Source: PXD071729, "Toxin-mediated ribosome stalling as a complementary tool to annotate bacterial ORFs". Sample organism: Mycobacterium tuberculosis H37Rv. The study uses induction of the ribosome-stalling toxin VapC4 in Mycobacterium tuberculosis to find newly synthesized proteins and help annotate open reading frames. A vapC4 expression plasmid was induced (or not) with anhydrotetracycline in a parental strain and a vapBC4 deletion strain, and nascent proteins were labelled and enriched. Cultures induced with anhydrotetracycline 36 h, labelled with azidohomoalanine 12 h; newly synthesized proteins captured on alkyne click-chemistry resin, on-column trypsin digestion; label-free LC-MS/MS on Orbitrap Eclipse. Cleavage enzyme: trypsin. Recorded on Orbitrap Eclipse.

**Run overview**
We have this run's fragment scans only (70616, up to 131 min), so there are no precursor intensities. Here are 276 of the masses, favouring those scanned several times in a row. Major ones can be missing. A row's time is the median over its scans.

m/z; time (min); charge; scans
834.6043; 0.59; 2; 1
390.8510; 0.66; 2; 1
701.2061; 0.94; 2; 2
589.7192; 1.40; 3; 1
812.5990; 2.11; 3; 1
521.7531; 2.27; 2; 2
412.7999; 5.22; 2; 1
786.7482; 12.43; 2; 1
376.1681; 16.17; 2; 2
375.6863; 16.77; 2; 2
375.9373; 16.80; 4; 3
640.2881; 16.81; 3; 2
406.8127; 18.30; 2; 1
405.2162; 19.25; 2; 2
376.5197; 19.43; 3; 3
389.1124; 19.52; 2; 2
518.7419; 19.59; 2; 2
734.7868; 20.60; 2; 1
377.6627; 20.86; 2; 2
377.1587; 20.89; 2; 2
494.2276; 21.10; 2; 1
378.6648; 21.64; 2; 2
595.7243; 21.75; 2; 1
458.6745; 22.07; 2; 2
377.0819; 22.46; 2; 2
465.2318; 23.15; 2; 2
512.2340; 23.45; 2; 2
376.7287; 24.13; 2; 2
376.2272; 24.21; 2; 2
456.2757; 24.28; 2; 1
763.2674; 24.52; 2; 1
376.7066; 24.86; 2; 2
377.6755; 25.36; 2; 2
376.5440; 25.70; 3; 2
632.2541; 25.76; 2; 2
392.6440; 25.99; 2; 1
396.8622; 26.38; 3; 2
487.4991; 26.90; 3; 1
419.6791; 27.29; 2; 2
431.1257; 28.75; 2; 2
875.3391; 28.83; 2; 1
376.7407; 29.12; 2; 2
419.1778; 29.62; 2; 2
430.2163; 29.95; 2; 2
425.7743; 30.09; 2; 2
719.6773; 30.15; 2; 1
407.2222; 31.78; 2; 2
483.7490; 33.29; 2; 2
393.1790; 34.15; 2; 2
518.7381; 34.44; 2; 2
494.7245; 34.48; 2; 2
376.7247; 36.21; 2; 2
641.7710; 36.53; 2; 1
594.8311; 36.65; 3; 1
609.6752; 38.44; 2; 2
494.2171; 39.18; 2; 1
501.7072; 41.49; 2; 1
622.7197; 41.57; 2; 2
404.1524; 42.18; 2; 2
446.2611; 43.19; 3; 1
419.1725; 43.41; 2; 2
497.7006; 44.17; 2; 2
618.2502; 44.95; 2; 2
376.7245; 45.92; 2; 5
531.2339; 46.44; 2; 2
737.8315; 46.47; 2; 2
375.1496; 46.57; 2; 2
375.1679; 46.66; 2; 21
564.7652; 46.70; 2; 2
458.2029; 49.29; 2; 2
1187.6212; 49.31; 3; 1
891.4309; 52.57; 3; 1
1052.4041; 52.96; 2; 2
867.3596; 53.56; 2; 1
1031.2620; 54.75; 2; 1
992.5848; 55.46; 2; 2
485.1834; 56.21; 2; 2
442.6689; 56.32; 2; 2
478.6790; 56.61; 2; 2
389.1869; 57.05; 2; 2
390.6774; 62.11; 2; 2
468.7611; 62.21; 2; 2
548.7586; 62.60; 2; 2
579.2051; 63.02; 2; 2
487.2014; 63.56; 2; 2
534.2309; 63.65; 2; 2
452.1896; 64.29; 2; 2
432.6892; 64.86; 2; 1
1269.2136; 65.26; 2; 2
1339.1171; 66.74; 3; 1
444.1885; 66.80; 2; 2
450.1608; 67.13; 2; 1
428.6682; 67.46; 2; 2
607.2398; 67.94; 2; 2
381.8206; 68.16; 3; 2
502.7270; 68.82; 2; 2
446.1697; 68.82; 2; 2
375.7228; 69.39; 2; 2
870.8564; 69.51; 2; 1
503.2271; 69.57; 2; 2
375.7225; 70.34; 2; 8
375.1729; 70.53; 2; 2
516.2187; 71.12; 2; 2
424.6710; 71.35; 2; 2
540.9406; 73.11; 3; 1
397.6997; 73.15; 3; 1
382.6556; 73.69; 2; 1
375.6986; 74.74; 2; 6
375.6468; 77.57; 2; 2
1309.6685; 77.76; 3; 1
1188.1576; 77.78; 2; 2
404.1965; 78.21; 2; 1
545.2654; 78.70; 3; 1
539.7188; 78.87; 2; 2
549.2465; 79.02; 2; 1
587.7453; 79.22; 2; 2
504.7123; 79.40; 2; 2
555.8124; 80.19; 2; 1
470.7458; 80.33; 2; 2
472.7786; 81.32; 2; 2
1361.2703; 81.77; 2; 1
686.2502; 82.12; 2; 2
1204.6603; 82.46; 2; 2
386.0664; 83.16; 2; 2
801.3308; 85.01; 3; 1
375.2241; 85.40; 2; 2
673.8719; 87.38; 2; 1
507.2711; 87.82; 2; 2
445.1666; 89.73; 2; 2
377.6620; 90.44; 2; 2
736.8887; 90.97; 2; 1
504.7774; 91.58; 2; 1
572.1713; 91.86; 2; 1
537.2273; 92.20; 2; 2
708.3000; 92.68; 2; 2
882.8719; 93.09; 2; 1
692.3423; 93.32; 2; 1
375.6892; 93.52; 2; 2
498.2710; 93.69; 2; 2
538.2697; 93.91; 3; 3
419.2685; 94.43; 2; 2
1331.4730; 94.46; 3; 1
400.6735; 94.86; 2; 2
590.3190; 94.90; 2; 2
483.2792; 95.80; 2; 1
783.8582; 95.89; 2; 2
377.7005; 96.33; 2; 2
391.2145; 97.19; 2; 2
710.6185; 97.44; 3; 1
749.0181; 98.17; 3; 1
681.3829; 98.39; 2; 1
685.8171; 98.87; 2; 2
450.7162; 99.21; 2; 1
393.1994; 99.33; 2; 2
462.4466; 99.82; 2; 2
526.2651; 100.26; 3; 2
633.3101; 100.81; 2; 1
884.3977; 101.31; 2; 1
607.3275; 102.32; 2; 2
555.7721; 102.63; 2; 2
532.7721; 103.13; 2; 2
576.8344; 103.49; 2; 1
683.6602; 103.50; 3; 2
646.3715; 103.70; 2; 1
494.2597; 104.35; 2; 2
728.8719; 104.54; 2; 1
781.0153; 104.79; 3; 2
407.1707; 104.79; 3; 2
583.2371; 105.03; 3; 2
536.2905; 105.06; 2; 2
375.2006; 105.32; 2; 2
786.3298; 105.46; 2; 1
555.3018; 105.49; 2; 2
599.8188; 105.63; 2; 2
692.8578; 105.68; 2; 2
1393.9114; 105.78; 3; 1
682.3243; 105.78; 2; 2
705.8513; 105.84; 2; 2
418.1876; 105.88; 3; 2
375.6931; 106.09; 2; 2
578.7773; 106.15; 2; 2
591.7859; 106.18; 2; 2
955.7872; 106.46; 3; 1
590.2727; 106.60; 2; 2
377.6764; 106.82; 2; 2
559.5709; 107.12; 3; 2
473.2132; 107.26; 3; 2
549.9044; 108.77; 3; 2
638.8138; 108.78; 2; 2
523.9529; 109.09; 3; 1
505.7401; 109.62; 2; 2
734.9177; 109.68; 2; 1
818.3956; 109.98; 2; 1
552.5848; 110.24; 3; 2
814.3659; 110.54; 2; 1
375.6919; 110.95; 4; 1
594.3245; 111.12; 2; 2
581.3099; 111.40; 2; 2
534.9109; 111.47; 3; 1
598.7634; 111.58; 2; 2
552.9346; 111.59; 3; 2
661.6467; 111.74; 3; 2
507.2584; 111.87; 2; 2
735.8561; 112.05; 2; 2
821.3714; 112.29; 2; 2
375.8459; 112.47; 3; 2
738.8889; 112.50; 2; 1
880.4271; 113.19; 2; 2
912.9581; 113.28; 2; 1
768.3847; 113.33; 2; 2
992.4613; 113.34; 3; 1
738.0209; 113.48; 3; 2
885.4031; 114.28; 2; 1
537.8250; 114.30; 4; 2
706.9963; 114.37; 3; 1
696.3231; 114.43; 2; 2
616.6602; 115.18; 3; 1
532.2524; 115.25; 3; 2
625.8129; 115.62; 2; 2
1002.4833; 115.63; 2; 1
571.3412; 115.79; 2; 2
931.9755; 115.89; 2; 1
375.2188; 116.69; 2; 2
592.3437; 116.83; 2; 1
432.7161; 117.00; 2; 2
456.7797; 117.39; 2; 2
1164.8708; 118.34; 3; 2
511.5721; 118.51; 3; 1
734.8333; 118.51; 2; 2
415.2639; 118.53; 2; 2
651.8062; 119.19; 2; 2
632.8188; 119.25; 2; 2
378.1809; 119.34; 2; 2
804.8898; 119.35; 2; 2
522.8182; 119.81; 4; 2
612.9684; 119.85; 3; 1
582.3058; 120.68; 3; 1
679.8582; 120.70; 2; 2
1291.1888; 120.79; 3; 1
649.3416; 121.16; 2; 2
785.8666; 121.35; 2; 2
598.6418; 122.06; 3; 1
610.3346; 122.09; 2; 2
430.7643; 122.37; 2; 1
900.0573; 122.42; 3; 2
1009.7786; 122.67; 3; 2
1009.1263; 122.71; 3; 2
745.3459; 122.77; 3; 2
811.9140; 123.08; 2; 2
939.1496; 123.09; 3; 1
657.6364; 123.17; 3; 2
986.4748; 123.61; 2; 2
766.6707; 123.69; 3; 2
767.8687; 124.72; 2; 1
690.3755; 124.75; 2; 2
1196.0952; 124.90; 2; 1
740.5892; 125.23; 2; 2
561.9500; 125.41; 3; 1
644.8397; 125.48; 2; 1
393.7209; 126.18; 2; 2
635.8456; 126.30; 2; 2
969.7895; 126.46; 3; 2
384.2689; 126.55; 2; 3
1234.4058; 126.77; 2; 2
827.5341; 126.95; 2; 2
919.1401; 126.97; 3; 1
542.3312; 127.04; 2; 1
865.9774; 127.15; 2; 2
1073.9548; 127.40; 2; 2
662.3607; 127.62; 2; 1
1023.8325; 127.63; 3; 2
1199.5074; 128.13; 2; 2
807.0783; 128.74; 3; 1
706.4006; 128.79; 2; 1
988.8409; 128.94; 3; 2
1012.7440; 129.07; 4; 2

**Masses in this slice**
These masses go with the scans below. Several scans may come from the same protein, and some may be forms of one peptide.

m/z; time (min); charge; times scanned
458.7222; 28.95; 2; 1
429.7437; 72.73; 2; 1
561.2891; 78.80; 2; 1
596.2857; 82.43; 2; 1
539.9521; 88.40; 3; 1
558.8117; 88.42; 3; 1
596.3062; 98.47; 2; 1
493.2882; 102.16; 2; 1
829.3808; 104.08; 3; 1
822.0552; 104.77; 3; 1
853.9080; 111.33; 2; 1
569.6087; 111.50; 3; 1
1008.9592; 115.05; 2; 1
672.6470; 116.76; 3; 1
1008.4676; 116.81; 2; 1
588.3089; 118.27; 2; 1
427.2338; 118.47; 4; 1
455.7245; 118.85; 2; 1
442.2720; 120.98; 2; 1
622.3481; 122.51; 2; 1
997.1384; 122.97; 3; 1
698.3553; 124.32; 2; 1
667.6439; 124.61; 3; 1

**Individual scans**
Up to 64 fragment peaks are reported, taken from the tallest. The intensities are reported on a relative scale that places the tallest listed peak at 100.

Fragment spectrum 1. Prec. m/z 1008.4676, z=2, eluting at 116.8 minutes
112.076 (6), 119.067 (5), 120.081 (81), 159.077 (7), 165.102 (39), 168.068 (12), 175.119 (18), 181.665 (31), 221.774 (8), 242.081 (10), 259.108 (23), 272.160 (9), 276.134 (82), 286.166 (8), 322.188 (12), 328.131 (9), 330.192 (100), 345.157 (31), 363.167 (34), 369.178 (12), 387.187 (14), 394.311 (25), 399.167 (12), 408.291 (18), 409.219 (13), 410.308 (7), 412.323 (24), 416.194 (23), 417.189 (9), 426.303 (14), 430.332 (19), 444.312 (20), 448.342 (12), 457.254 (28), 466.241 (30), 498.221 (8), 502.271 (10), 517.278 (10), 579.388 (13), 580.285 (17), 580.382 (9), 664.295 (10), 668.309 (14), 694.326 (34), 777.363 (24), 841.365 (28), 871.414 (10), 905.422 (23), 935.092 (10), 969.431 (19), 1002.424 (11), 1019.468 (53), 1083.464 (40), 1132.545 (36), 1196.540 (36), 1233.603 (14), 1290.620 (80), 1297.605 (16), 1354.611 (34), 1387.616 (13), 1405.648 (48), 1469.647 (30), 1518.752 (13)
Potential peptides:
- FQSALDGTLNQM[Oxidation]NNGSFR - 99%
Assigned peaks: 120.08: Imm-F; 159.08: internal SA; 175.12: y1+; 259.11: b2-NH3+; 272.16: internal SAL; 276.13: b2+; 322.19: y2+; 345.16: b3-H2O+; 363.17: b3+; 387.19: internal SALD; 409.22: y3+; 416.19: b4-H2O+; 466.24: y4+; 580.29: y5+; 694.33: y6+; 777.36: y7-CH4SO+; 841.37: y7+; 905.42: y8-CH4SO+; 969.43: y8+; 1019.47: y9-CH4SO+; 1083.46: y9+; 1132.55: y10-CH4SO+; 1196.54: y10+; 1233.60: y11-CH4SO+; 1290.62: y12-CH4SO+; 1297.61: y11+; 1354.61: y12+; 1405.65: y13-CH4SO+; 1469.65: y13+

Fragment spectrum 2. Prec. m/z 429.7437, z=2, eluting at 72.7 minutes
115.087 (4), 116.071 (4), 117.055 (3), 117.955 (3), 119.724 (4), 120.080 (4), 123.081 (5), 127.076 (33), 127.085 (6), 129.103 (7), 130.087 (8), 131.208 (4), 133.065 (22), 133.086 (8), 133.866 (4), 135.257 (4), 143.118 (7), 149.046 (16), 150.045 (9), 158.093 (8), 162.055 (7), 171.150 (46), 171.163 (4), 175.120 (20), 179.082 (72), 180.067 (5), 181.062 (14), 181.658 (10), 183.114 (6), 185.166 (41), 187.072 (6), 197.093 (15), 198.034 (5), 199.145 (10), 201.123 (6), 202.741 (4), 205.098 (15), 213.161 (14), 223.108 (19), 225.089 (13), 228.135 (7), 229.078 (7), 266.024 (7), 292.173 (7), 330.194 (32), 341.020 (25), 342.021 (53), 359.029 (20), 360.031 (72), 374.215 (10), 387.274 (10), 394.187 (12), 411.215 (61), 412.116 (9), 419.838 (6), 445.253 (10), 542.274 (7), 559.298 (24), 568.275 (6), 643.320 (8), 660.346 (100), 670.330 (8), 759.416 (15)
Potential peptides:
- VVTNAQAR - 99%
Assigned peaks: 158.09: y1-NH3+; 171.15: a2+; 175.12: y1+; 199.15: b2+; 374.22: y3+; 445.25: y4+; 542.27: y5-NH3+; 559.30: y5+; 643.32: y6-NH3+; 660.35: y6+; 759.42: y7+

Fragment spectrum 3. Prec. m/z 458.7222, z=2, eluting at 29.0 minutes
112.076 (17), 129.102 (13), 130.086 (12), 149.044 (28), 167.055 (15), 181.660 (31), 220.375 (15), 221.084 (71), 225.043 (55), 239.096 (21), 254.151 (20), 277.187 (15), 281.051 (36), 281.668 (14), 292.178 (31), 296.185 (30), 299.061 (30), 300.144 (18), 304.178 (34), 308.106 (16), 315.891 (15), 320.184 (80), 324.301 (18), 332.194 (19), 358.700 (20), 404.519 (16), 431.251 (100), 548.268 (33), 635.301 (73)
Potential peptides:
- [Gln->pyro-Glu]-QGISSENAK - 90%
Assigned peaks: 129.10: y1-H2O+; 130.09: y1-NH3+; 254.15: a3+; 332.19: y3+; 548.27: y5+; 635.30: y6+

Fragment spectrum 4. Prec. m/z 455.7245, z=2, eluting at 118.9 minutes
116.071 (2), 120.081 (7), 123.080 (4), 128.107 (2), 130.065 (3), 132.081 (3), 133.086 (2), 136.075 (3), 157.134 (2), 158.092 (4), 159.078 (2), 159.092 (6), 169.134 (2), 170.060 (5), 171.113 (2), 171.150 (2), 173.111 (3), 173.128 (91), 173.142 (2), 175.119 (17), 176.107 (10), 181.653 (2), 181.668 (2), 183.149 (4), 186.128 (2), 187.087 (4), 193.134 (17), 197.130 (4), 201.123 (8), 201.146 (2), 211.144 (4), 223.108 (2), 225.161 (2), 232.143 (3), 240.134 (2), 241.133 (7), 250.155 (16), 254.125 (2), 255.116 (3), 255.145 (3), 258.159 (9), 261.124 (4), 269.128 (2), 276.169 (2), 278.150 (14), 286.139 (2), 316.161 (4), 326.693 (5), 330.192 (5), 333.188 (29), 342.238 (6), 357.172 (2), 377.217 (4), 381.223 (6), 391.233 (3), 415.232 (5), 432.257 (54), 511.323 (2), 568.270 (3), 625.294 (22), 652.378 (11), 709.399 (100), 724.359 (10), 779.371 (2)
Potential peptides:
- WVGETYR - 90%
Assigned peaks: 136.08: Imm-Y; 158.09: y1-NH3+; 159.09: Imm-W; 175.12: y1+; 258.16: a2+; 568.27: y4+; 625.29: y5+; 724.36: y6+

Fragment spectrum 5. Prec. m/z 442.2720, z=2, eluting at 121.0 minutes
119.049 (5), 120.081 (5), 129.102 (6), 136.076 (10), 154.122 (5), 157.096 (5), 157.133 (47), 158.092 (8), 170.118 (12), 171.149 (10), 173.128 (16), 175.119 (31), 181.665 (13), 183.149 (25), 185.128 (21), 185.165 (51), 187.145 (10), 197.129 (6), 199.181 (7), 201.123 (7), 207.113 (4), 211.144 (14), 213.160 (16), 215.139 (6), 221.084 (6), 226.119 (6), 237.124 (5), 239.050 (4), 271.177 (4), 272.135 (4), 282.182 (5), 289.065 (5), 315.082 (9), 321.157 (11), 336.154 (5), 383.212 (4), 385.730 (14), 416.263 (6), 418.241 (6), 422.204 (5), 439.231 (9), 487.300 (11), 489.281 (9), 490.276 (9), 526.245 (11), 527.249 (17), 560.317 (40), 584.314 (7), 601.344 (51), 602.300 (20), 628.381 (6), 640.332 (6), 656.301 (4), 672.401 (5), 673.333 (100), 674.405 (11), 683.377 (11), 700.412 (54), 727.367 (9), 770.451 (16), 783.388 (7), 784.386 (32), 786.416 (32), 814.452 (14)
Potential peptides:
- IPLATVNR - 80%
Assigned peaks: 158.09: y1-NH3+; 175.12: y1+; 183.15: a2+; 211.14: b2+; 272.14: y2-NH3+; 385.73: y7++; 489.28: y4+; 560.32: y5+; 770.45: y7+

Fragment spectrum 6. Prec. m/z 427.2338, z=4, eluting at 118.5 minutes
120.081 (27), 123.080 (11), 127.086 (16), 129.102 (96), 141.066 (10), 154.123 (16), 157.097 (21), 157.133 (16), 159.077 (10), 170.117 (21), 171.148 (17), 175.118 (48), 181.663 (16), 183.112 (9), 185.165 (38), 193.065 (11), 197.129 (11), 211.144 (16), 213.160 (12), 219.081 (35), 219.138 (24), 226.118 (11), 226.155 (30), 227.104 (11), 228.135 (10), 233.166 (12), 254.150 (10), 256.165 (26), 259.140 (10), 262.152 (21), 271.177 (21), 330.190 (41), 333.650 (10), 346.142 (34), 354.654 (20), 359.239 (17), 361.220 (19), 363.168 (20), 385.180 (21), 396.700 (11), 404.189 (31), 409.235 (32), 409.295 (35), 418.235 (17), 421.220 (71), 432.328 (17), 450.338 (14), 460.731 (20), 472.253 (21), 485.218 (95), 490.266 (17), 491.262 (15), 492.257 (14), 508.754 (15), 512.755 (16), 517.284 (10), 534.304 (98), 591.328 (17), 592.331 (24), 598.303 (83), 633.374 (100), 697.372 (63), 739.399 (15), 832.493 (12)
Potential peptides: not identified

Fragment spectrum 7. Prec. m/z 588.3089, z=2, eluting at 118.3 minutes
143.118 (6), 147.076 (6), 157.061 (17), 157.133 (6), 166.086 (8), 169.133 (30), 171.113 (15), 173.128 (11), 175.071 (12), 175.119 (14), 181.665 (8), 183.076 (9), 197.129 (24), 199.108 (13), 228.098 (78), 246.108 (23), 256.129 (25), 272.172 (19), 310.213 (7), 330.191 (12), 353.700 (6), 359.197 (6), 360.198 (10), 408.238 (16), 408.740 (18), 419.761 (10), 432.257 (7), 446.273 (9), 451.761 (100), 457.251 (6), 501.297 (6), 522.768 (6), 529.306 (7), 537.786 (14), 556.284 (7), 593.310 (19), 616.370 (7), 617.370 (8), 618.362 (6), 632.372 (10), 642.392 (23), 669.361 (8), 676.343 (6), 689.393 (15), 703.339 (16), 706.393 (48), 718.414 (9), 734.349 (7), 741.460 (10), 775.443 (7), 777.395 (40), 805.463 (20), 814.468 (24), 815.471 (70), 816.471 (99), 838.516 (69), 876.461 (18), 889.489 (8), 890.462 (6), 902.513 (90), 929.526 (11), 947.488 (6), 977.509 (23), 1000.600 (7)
Potential peptides:
- TPTVTEQMLR - 90%
Assigned peaks: 171.11: a2+; 175.12: y1+; 199.11: b2+; 537.79: y9++; 676.34: y5+; 777.40: y6+; 876.46: y7+; 977.51: y8+
Likely co-fragmented peptide: SSVPVIM[Oxidation]VTAR/2 at m/z 588.33, with 175.07: b2+; 446.27: y4+; 593.31: y5+; 706.39: y6+; 805.46: y7+; 902.51: y8+

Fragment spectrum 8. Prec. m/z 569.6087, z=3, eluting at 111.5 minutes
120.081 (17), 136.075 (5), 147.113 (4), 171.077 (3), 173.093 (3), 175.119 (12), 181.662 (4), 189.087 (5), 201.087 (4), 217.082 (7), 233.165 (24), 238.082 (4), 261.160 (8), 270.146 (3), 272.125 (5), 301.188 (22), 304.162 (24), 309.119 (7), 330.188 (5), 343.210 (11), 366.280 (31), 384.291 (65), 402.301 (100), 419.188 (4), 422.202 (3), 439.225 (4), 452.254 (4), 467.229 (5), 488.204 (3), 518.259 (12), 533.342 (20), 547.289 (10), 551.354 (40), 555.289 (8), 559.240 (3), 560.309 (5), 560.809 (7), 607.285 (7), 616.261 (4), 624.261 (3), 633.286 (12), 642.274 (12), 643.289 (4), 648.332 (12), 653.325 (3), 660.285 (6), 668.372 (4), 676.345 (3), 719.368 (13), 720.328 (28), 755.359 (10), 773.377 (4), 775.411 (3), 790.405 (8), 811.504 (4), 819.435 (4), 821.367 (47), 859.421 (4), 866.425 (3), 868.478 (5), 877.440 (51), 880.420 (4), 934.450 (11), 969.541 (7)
Potential peptides:
- TDAEAATLITSDVDER - 99%
Assigned peaks: 175.12: y1+; 189.09: a2+; 217.08: b2+; 272.13: internal AEA; 304.16: y2+; 419.19: y3+; 488.20: b5+; 518.26: y4+; 559.24: b6+; 616.26: y5-NH3+; 633.29: y5+; 642.27: b7-H2O+; 660.29: b7+; 720.33: y6+; 755.36: b8-H2O+; 773.38: b8+; 821.37: y7+; 934.45: y8+
Likely co-fragmented peptide: FLSAATSSTPR/2 at m/z 569.30, with 261.16: b2+; 547.29: y5+; 648.33: y6+; 719.37: y7+; 790.41: y8+; 866.43: b9+; 877.44: y9+

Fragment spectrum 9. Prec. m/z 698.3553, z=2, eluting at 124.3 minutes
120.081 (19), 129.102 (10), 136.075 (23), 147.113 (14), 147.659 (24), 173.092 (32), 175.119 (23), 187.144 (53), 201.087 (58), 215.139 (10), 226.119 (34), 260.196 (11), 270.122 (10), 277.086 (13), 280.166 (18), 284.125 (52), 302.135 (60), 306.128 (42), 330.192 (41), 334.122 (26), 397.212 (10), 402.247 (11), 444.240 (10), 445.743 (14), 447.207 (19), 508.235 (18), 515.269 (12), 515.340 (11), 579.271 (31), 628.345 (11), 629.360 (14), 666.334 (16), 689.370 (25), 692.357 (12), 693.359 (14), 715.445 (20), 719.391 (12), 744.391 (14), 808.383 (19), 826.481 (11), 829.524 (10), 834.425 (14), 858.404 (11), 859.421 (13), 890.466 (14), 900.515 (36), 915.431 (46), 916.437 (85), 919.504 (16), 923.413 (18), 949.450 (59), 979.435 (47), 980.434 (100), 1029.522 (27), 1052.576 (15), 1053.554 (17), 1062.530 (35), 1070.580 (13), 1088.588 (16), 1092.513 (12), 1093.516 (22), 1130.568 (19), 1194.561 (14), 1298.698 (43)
Potential peptides: unidentified
Part of the spectrum fits: AETLGDDIAWM[Oxidation]R/2 at m/z 697.33, with 175.12: y1+; 201.09: b2+; 302.14: b3+; 508.24: y3+; 579.27: y4+; 692.36: y5+; 979.44: y8+; 1092.51: y9+

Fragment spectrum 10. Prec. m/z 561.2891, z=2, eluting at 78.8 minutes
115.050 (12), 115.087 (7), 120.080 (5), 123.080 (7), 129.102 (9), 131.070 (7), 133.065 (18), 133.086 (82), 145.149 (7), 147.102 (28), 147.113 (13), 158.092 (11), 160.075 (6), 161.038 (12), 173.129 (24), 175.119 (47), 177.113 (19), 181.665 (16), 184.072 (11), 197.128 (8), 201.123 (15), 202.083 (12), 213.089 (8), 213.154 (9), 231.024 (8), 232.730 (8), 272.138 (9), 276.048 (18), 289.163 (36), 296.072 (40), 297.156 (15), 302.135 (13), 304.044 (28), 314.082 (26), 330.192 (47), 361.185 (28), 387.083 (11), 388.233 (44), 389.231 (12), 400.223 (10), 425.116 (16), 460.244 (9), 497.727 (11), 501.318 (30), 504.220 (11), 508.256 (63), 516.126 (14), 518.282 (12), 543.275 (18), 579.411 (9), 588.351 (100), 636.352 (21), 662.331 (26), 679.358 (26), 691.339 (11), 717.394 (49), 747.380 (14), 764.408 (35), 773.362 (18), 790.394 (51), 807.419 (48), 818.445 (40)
Potential peptides: unknown

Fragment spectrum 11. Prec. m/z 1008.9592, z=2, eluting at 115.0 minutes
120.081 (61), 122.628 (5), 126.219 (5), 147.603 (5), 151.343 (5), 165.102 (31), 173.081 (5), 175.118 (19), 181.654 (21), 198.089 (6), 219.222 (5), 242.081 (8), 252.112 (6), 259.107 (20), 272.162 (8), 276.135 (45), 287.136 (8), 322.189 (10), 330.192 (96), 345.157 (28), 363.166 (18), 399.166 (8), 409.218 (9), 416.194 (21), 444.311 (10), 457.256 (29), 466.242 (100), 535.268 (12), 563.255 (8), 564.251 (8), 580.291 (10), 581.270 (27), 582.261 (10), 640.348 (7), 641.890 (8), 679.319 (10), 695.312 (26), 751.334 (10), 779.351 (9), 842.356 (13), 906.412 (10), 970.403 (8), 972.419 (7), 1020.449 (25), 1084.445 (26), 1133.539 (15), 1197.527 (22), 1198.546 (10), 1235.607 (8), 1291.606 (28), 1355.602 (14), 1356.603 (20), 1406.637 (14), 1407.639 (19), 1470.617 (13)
Against scan 1, this peptide measures about 0.98 Da heavier. Recurring here: scan 1's b2+, b3+, y1+, y2+, y3+ and y4+. Moved by the same mass: that scan's y5+ to 581.27, y6+ to 695.31, y7+ to 842.36, y8+ to 970.40, y9+ to 1084.45.
Potential peptides:
- FQSALDGTLNQM[Oxidation]NN[Deamidated]GSFR - 95%
Assigned peaks: 120.08: Imm-F; 175.12: y1+; 259.11: b2-NH3+; 272.16: internal SAL; 276.14: b2+; 287.14: internal QSA; 322.19: y2+; 345.16: b3-H2O+; 363.17: b3+; 409.22: y3+; 416.19: b4-H2O+; 466.24: y4+; 563.26: y5-H2O+; 564.25: y5-NH3+; 581.27: y5+; 695.31: y6+; 842.36: y7+; 906.41: y8-CH4SO+; 970.40: y8+; 1020.45: y9-CH4SO+; 1084.45: y9+; 1133.54: y10-CH4SO+; 1197.53: y10+; 1291.61: y12-CH4SO+; 1355.60: y12+; 1356.60: y12+ isotope; 1406.64: y13-CH4SO+; 1407.64: y13-CH4SO+ isotope; 1470.62: y13+

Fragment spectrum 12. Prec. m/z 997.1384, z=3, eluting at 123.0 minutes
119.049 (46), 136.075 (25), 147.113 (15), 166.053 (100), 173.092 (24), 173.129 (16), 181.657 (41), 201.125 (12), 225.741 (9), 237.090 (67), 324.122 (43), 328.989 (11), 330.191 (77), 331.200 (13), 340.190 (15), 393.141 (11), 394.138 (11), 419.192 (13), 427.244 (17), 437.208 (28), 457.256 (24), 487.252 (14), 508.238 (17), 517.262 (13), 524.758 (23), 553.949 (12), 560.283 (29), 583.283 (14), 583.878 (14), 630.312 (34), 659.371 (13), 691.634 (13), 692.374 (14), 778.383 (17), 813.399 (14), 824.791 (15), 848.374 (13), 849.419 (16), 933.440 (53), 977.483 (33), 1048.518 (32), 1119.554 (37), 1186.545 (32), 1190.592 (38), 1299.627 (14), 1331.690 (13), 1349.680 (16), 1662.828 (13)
Potential peptides:
- VNEALHNAQAAASAYNDAAGEQLTAALSAM[Oxidation] - 90%
Assigned peaks: 136.08: Imm-Y; 166.05: y1+; 173.09: y2-CH4SO+; 173.13: internal LS-CO; 201.13: internal LS; 237.09: y2+; 324.12: y3+; 393.14: internal YND; 419.19: y4-H2O+; 437.21: y4+; 508.24: y5+; 524.76: b10++; 560.28: b11++; 630.31: b13-H2O++; 778.38: b7+; 849.42: b8+; 977.48: b9+; 1048.52: b10+; 1119.55: b11+; 1190.59: b12+

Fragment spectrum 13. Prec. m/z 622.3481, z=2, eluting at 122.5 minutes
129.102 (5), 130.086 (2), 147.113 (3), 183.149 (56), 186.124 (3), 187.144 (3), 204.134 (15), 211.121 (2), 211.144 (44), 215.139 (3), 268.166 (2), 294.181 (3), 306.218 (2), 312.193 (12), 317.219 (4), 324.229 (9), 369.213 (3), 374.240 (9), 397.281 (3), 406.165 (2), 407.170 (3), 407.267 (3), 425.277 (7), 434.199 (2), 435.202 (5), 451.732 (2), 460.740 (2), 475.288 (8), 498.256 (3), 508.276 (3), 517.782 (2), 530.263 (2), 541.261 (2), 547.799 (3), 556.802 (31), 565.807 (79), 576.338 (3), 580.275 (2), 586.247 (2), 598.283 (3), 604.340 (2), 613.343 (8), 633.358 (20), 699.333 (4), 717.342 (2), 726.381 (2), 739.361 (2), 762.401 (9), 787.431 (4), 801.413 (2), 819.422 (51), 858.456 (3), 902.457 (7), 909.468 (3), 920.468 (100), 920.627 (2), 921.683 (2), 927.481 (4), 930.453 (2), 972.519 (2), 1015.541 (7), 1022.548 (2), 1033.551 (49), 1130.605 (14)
Potential peptides:
- LPLTGEGTTGLGK - 99%
Assigned peaks: 129.10: y1-H2O+; 130.09: y1-NH3+; 147.11: y1+; 183.15: a2+; 186.12: y2-H2O+; 187.14: internal LT-CO; 204.13: y2+; 211.14: b2+; 215.14: internal LT; 294.18: internal PLT-H2O; 306.22: b3-H2O+; 312.19: internal PLT; 317.22: y3+; 324.23: b3+; 369.21: internal PLTG; 374.24: y4+; 397.28: a4+; 407.27: b4-H2O+; 425.28: b4+; 451.73: y10-H2O++; 460.74: y10++; 475.29: y5+; 498.26: internal PLTGE; 508.28: y11-H2O++; 556.80: y12-H2O++; 565.81: y12++; 576.34: y6+; 613.34: precursor-H2O++; 633.36: y7+; 762.40: y8+; 801.41: y9-H2O+; 819.42: y9+; 902.46: y10-H2O+; 909.47: b10-H2O+; 920.47: y10+; 927.48: b10+; 1015.54: y11-H2O+; 1022.55: b11-H2O+; 1033.55: y11+; 1130.61: y12+

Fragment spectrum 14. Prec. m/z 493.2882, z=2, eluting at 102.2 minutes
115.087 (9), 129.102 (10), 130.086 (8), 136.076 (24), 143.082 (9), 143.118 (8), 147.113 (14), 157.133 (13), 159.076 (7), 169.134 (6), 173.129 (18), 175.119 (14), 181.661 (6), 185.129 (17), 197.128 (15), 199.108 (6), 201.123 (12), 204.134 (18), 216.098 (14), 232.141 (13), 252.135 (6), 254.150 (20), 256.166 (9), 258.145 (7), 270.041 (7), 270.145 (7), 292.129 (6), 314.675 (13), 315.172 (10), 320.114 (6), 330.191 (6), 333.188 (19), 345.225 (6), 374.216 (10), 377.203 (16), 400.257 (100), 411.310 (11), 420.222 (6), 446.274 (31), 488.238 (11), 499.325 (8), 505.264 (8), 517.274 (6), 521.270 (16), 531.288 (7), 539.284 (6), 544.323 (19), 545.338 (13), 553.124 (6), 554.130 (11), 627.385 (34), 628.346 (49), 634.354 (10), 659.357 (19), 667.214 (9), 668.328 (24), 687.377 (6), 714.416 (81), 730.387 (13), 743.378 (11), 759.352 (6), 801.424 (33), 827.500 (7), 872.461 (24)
Potential peptides:
- ASISGAVPVGK - 99%
Assigned peaks: 129.10: y1-H2O+; 130.09: y1-NH3+; 147.11: y1+; 159.08: b2+; 204.13: y2+; 216.10: internal SGA; 254.15: b3-H2O+; 258.15: internal ISG; 400.26: y4+; 499.33: y5+; 627.39: y7+; 714.42: y8+; 827.50: y9+

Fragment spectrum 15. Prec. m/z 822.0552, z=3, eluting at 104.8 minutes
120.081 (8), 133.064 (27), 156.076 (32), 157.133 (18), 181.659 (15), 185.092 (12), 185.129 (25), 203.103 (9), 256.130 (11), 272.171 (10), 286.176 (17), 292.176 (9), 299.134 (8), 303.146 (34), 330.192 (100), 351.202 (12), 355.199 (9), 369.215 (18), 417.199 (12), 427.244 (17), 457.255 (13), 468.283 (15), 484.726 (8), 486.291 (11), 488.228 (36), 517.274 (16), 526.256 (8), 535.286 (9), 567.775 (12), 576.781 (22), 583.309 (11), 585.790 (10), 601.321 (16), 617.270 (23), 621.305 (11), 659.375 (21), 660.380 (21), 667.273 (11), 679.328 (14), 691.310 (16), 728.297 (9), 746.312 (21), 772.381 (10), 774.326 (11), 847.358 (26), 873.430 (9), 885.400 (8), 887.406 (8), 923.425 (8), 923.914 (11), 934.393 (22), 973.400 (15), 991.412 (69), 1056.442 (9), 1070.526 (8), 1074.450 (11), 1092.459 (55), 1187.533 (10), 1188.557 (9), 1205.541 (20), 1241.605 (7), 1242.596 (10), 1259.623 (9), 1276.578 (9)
Potential peptides:
- IATTVDPNSSTTALTGSTEEGQFH - 99%
Assigned peaks: 120.08: Imm-F; 156.08: y1+; 157.13: a2+; 185.09: internal TT-H2O; 185.13: b2+; 203.10: internal TT; 286.18: b3+; 299.13: internal PNS; 303.15: y2+; 369.22: b4-H2O+; 417.20: internal TTVD; 468.28: b5-H2O+; 486.29: b5+; 488.23: y4+; 583.31: b6-H2O+; 601.32: b6+; 617.27: y5+; 728.30: y6-H2O+; 746.31: y6+; 847.36: y7+; 923.43: y18-H2O++; 923.91: y18-NH3++; 934.39: y8+; 973.40: y9-H2O+; 991.41: y9+; 1074.45: y10-H2O+; 1092.46: y10+; 1187.53: y11-H2O+; 1188.56: b12+; 1205.54: y11+; 1241.61: b13-H2O+; 1242.60: b13-NH3+; 1259.62: b13+; 1276.58: y12+

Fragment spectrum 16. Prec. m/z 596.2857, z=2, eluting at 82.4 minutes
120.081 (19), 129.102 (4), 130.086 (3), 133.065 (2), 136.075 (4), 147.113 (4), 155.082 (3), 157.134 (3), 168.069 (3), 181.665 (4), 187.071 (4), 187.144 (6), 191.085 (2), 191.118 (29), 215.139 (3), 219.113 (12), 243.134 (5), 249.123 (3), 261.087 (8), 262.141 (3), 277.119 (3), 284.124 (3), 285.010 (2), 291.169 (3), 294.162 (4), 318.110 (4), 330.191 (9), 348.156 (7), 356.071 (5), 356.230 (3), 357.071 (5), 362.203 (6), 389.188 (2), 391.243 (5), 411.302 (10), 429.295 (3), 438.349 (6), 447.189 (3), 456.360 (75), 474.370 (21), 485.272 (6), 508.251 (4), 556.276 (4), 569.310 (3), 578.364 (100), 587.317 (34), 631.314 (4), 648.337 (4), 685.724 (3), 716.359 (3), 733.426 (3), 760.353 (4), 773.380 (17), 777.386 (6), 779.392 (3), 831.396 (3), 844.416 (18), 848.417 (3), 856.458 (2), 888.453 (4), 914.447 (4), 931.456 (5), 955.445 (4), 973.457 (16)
Potential peptides:
- AFEAGEPQASGK - 99%
Assigned peaks: 120.08: Imm-F; 129.10: y1-H2O+; 130.09: y1-NH3+; 147.11: y1+; 191.12: a2+; 219.11: b2+; 284.12: internal GEP; 291.17: y3+; 294.16: y6++; 348.16: b3+; 362.20: y4+; 569.31: y6-H2O+; 587.32: y6+; 716.36: y7+; 773.38: y8+; 844.42: y9+; 955.45: y10-H2O+; 973.46: y10+

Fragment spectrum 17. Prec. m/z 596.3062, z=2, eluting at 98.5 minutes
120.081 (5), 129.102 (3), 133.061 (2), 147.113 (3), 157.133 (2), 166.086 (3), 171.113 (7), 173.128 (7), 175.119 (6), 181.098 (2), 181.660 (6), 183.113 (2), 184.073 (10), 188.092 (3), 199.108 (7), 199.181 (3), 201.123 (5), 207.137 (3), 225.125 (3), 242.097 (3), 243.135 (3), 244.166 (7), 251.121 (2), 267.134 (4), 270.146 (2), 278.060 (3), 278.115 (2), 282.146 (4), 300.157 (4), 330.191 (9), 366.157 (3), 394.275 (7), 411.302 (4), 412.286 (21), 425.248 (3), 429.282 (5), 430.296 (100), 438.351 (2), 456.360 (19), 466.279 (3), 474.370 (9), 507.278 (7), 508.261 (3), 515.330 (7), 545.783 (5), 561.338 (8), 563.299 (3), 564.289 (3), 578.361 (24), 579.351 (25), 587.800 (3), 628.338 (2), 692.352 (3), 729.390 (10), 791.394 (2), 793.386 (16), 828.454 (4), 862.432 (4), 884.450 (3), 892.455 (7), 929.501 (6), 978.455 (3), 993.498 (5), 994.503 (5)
Relative to scan 7, the neutral mass is about 15.99 Da heavier. Shared peaks include scan 7's b2+ and y1+. Moved by the same mass, divided by the ion's charge: scan 7's y6+ to 793.39, y7+ to 892.46, y8+ to 993.50, y9++ to 545.78.
Potential peptides:
- TPTVTEQM[Oxidation]LR - 99%
Assigned peaks: 171.11: a2+; 175.12: y1+; 181.10: b2-H2O+; 199.11: b2+; 282.15: b3-H2O+; 300.16: b3+; 545.78: y9++; 563.30: y4+; 587.80: precursor-NH3++; 628.34: y5-CH4SO+; 729.39: y6-CH4SO+; 793.39: y6+; 828.45: y7-CH4SO+; 892.46: y7+; 929.50: y8-CH4SO+; 993.50: y8+; 994.50: y8+ isotope

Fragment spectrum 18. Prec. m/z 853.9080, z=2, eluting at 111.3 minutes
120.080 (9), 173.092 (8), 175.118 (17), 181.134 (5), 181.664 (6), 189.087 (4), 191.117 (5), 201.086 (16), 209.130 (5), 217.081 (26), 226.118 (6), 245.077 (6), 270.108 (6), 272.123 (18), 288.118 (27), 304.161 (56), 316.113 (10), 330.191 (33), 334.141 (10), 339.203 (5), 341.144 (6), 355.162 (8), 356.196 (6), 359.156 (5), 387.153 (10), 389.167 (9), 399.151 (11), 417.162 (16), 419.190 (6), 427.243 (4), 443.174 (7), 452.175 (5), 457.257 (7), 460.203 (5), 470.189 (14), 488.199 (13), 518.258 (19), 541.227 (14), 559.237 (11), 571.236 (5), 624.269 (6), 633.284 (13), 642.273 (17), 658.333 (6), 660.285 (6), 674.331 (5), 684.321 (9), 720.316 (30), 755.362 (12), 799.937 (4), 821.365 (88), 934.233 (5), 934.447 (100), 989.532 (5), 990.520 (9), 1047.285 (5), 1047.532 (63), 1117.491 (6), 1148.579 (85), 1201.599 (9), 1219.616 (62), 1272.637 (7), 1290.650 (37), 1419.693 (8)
The same neutral mass as scan 8, at another charge and at about the same time. The peaks in common include scan 8's y1+, y2+, y3+, y4+, y5+, y6+, y7+ and y8+.
Potential peptides:
- TDAEAATLITSDVDER - 99%
Assigned peaks: 173.09: internal AT; 175.12: y1+; 189.09: a2+; 201.09: internal AE; 217.08: b2+; 245.08: internal DE; 270.11: b3-H2O+; 272.12: internal AEA; 288.12: b3+; 304.16: y2+; 316.11: internal DAE; 387.15: internal DAEA; 389.17: a4+; 399.15: b4-H2O+; 417.16: b4+; 419.19: y3+; 460.20: a5+; 470.19: b5-H2O+; 488.20: b5+; 518.26: y4+; 541.23: b6-H2O+; 559.24: b6+; 633.28: y5+; 642.27: b7-H2O+; 660.29: b7+; 720.32: y6+; 755.36: b8-H2O+; 821.37: y7+; 934.45: y8+; 1047.53: y9+; 1148.58: y10+; 1201.60: y11-H2O+; 1219.62: y11+; 1272.64: y12-H2O+; 1290.65: y12+; 1419.69: y13+

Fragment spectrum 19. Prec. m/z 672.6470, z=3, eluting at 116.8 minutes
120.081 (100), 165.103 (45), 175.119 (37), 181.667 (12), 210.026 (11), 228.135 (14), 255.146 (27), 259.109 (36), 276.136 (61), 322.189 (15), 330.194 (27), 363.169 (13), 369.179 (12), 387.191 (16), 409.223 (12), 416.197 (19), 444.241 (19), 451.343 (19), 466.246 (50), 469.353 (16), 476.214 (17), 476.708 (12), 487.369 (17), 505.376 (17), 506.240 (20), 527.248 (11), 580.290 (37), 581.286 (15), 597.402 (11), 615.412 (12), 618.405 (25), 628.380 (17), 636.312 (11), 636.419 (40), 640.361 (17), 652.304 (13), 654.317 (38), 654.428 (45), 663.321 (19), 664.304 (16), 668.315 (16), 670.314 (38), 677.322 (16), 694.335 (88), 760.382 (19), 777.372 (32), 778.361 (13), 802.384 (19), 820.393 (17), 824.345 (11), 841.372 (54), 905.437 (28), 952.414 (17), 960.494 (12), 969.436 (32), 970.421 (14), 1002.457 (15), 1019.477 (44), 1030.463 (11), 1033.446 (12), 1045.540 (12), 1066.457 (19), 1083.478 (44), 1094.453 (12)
The same neutral mass as scan 1, in a different charge state and at about the same time. Shared peaks include scan 1's y2+, y3+, y4+, y5+, y6+, y7+, y8+ and y9+.
Potential peptides:
- FQSALDGTLNQM[Oxidation]NNGSFR - 99%
Assigned peaks: 120.08: Imm-F; 175.12: y1+; 228.14: internal LN; 259.11: b2-NH3+; 276.14: b2+; 322.19: y2+; 363.17: b3+; 387.19: internal SALD; 409.22: y3+; 416.20: b4-H2O+; 466.25: y4+; 476.21: y8-H2O++; 476.71: y8-NH3++; 580.29: y5+; 694.34: y6+; 777.37: y7-CH4SO+; 802.38: b8-H2O+; 820.39: b8+; 824.35: y7-NH3+; 841.37: y7+; 905.44: y8-CH4SO+; 952.41: y8-NH3+; 969.44: y8+; 1019.48: y9-CH4SO+; 1066.46: y9-NH3+; 1083.48: y9+

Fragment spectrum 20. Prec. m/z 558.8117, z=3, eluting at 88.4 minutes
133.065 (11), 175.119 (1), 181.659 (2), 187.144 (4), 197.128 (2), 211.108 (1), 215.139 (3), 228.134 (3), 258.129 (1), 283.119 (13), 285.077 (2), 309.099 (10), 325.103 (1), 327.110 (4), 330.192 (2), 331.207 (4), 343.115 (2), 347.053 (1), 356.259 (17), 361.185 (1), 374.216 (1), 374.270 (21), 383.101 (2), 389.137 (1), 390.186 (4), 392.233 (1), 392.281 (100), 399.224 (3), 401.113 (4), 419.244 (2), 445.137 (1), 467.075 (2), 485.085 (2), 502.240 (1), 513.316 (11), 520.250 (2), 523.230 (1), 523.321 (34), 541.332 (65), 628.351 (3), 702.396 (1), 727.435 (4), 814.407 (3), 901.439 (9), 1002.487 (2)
Potential peptides: unassigned

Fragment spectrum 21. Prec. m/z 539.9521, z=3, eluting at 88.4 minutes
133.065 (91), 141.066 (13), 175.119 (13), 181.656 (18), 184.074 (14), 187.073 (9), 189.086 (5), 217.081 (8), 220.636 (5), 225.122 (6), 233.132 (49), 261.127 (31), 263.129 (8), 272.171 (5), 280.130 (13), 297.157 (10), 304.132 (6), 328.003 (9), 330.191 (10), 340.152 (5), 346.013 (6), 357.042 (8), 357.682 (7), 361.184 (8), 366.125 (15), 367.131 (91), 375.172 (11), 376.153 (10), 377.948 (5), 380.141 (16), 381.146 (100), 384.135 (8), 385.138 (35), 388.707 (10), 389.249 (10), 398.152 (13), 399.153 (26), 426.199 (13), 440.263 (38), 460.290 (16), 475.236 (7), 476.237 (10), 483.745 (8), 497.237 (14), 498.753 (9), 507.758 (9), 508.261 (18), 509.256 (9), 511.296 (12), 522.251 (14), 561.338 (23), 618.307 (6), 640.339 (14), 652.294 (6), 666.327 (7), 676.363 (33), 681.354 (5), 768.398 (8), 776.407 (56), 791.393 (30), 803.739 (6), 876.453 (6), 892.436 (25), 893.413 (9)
Potential peptides:
- LAPAQEAPAQEAPAPR at M+1 - 90%
Assigned peaks: 175.12: y1+; 220.64: y4++; 272.17: y2+; 440.26: y4+; 511.30: y5+; 640.34: y6+; 681.35: b7+; 768.40: y7+

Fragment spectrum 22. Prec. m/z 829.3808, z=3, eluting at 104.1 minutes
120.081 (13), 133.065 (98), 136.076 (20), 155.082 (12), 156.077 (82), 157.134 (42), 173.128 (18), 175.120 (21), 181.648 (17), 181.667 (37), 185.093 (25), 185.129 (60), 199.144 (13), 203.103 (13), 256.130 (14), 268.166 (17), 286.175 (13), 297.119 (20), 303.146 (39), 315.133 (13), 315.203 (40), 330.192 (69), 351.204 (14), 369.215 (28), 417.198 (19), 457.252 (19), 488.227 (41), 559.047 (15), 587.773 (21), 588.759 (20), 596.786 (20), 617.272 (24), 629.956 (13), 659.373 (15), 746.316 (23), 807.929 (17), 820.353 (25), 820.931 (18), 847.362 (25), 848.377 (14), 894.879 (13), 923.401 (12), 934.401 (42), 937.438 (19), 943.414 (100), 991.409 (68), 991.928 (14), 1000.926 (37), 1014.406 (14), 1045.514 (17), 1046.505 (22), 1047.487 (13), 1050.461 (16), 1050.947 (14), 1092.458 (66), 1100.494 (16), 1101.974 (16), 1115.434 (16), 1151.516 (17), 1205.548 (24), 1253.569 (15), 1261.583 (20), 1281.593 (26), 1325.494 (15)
Potential peptides: no reliable match

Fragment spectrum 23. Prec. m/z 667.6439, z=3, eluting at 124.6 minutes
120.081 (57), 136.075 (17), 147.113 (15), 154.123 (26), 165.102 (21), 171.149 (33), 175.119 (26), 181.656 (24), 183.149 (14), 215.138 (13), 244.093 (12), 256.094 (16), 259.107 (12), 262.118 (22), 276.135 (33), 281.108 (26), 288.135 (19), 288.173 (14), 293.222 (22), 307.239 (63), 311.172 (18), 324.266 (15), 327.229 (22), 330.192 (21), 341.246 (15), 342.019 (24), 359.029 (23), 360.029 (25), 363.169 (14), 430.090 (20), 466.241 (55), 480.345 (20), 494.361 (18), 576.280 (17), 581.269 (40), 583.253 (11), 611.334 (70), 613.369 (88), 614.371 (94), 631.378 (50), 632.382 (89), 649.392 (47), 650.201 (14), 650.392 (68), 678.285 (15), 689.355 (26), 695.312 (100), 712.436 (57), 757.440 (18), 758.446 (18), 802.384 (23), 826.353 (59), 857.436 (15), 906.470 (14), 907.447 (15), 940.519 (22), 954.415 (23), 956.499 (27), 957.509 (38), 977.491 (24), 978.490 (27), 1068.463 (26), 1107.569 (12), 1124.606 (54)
Against scan 11, the neutral mass is about 15.99 Da lighter. The peaks in common include scan 11's b2+, b3+, y1+, y4+, y5+ and y6+. Shifted by that mass: that scan's y7+ to 826.35, y8+ to 954.42, y9+ to 1068.46.
Potential peptides:
- FQSALDGTLNQMNN[Deamidated]GSFR - 99%
Assigned peaks: 120.08: Imm-F; 175.12: y1+; 259.11: b2-NH3+; 276.14: b2+; 363.17: b3+; 466.24: y4+; 581.27: y5+; 678.29: y6-NH3+; 695.31: y6+; 826.35: y7+; 954.42: y8+; 1068.46: y9+

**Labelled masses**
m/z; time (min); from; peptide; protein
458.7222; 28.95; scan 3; [Gln->pyro-Glu]-QGISSENAK; Rv0566c
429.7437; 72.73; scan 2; VVTNAQAR; rnj
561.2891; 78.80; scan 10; unknown; -
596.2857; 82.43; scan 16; AFEAGEPQASGK; Rv0566c
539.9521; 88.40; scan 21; LAPAQEAPAQEAPAPR at M+1; Conserved protein (I6Y0X6)
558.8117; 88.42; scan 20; unknown; -
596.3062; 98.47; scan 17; TPTVTEQM[Oxidation]LR; dyp
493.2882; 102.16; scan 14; ASISGAVPVGK; rnj
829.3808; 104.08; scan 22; unknown; -
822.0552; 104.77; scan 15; IATTVDPNSSTTALTGSTEEGQFH; icl
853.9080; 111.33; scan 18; TDAEAATLITSDVDER; icl
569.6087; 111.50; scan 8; TDAEAATLITSDVDER; icl
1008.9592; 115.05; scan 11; FQSALDGTLNQM[Oxidation]NN[Deamidated]GSFR; espL
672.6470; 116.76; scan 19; FQSALDGTLNQM[Oxidation]NNGSFR; espL
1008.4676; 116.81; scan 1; FQSALDGTLNQM[Oxidation]NNGSFR; espL
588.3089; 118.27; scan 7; TPTVTEQMLR; dyp
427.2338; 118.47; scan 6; unknown; -
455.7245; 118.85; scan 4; WVGETYR; rnj
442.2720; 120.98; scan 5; IPLATVNR (uncertain); Conserved protein (I6Y0X6), if the peptide is right
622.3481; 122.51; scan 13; LPLTGEGTTGLGK; Rv3520c
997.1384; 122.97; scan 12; VNEALHNAQAAASAYNDAAGEQLTAALSAM[Oxidation]; espL
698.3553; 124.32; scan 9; unknown; -
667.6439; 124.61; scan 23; FQSALDGTLNQMNN[Deamidated]GSFR; espL

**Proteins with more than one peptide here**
- Scans 1, 11, 12, 19 and 23: 2 peptides of ESX-1 secretion-associated protein EspL (espL, P9WJB9). These scans cover residues 20-37 and 77-106 of its 115 residues.
- Scans 2, 4 and 14: 3 peptides of Ribonuclease J (rnj, P9WGZ9). These scans cover residues 362-369, 436-446 and 540-546 of its 558 residues.
- Scans 3 and 16: 2 peptides of Nucleotide-binding protein Rv0566c (Rv0566c, P9WFK9). These scans cover residues 79-90 and 100-108 of its 163 residues.
- Scans 8, 15 and 18: 2 peptides of Isocitrate lyase (icl, P9WKK7). These scans cover residues 229-244 and 405-428 of its 428 residues.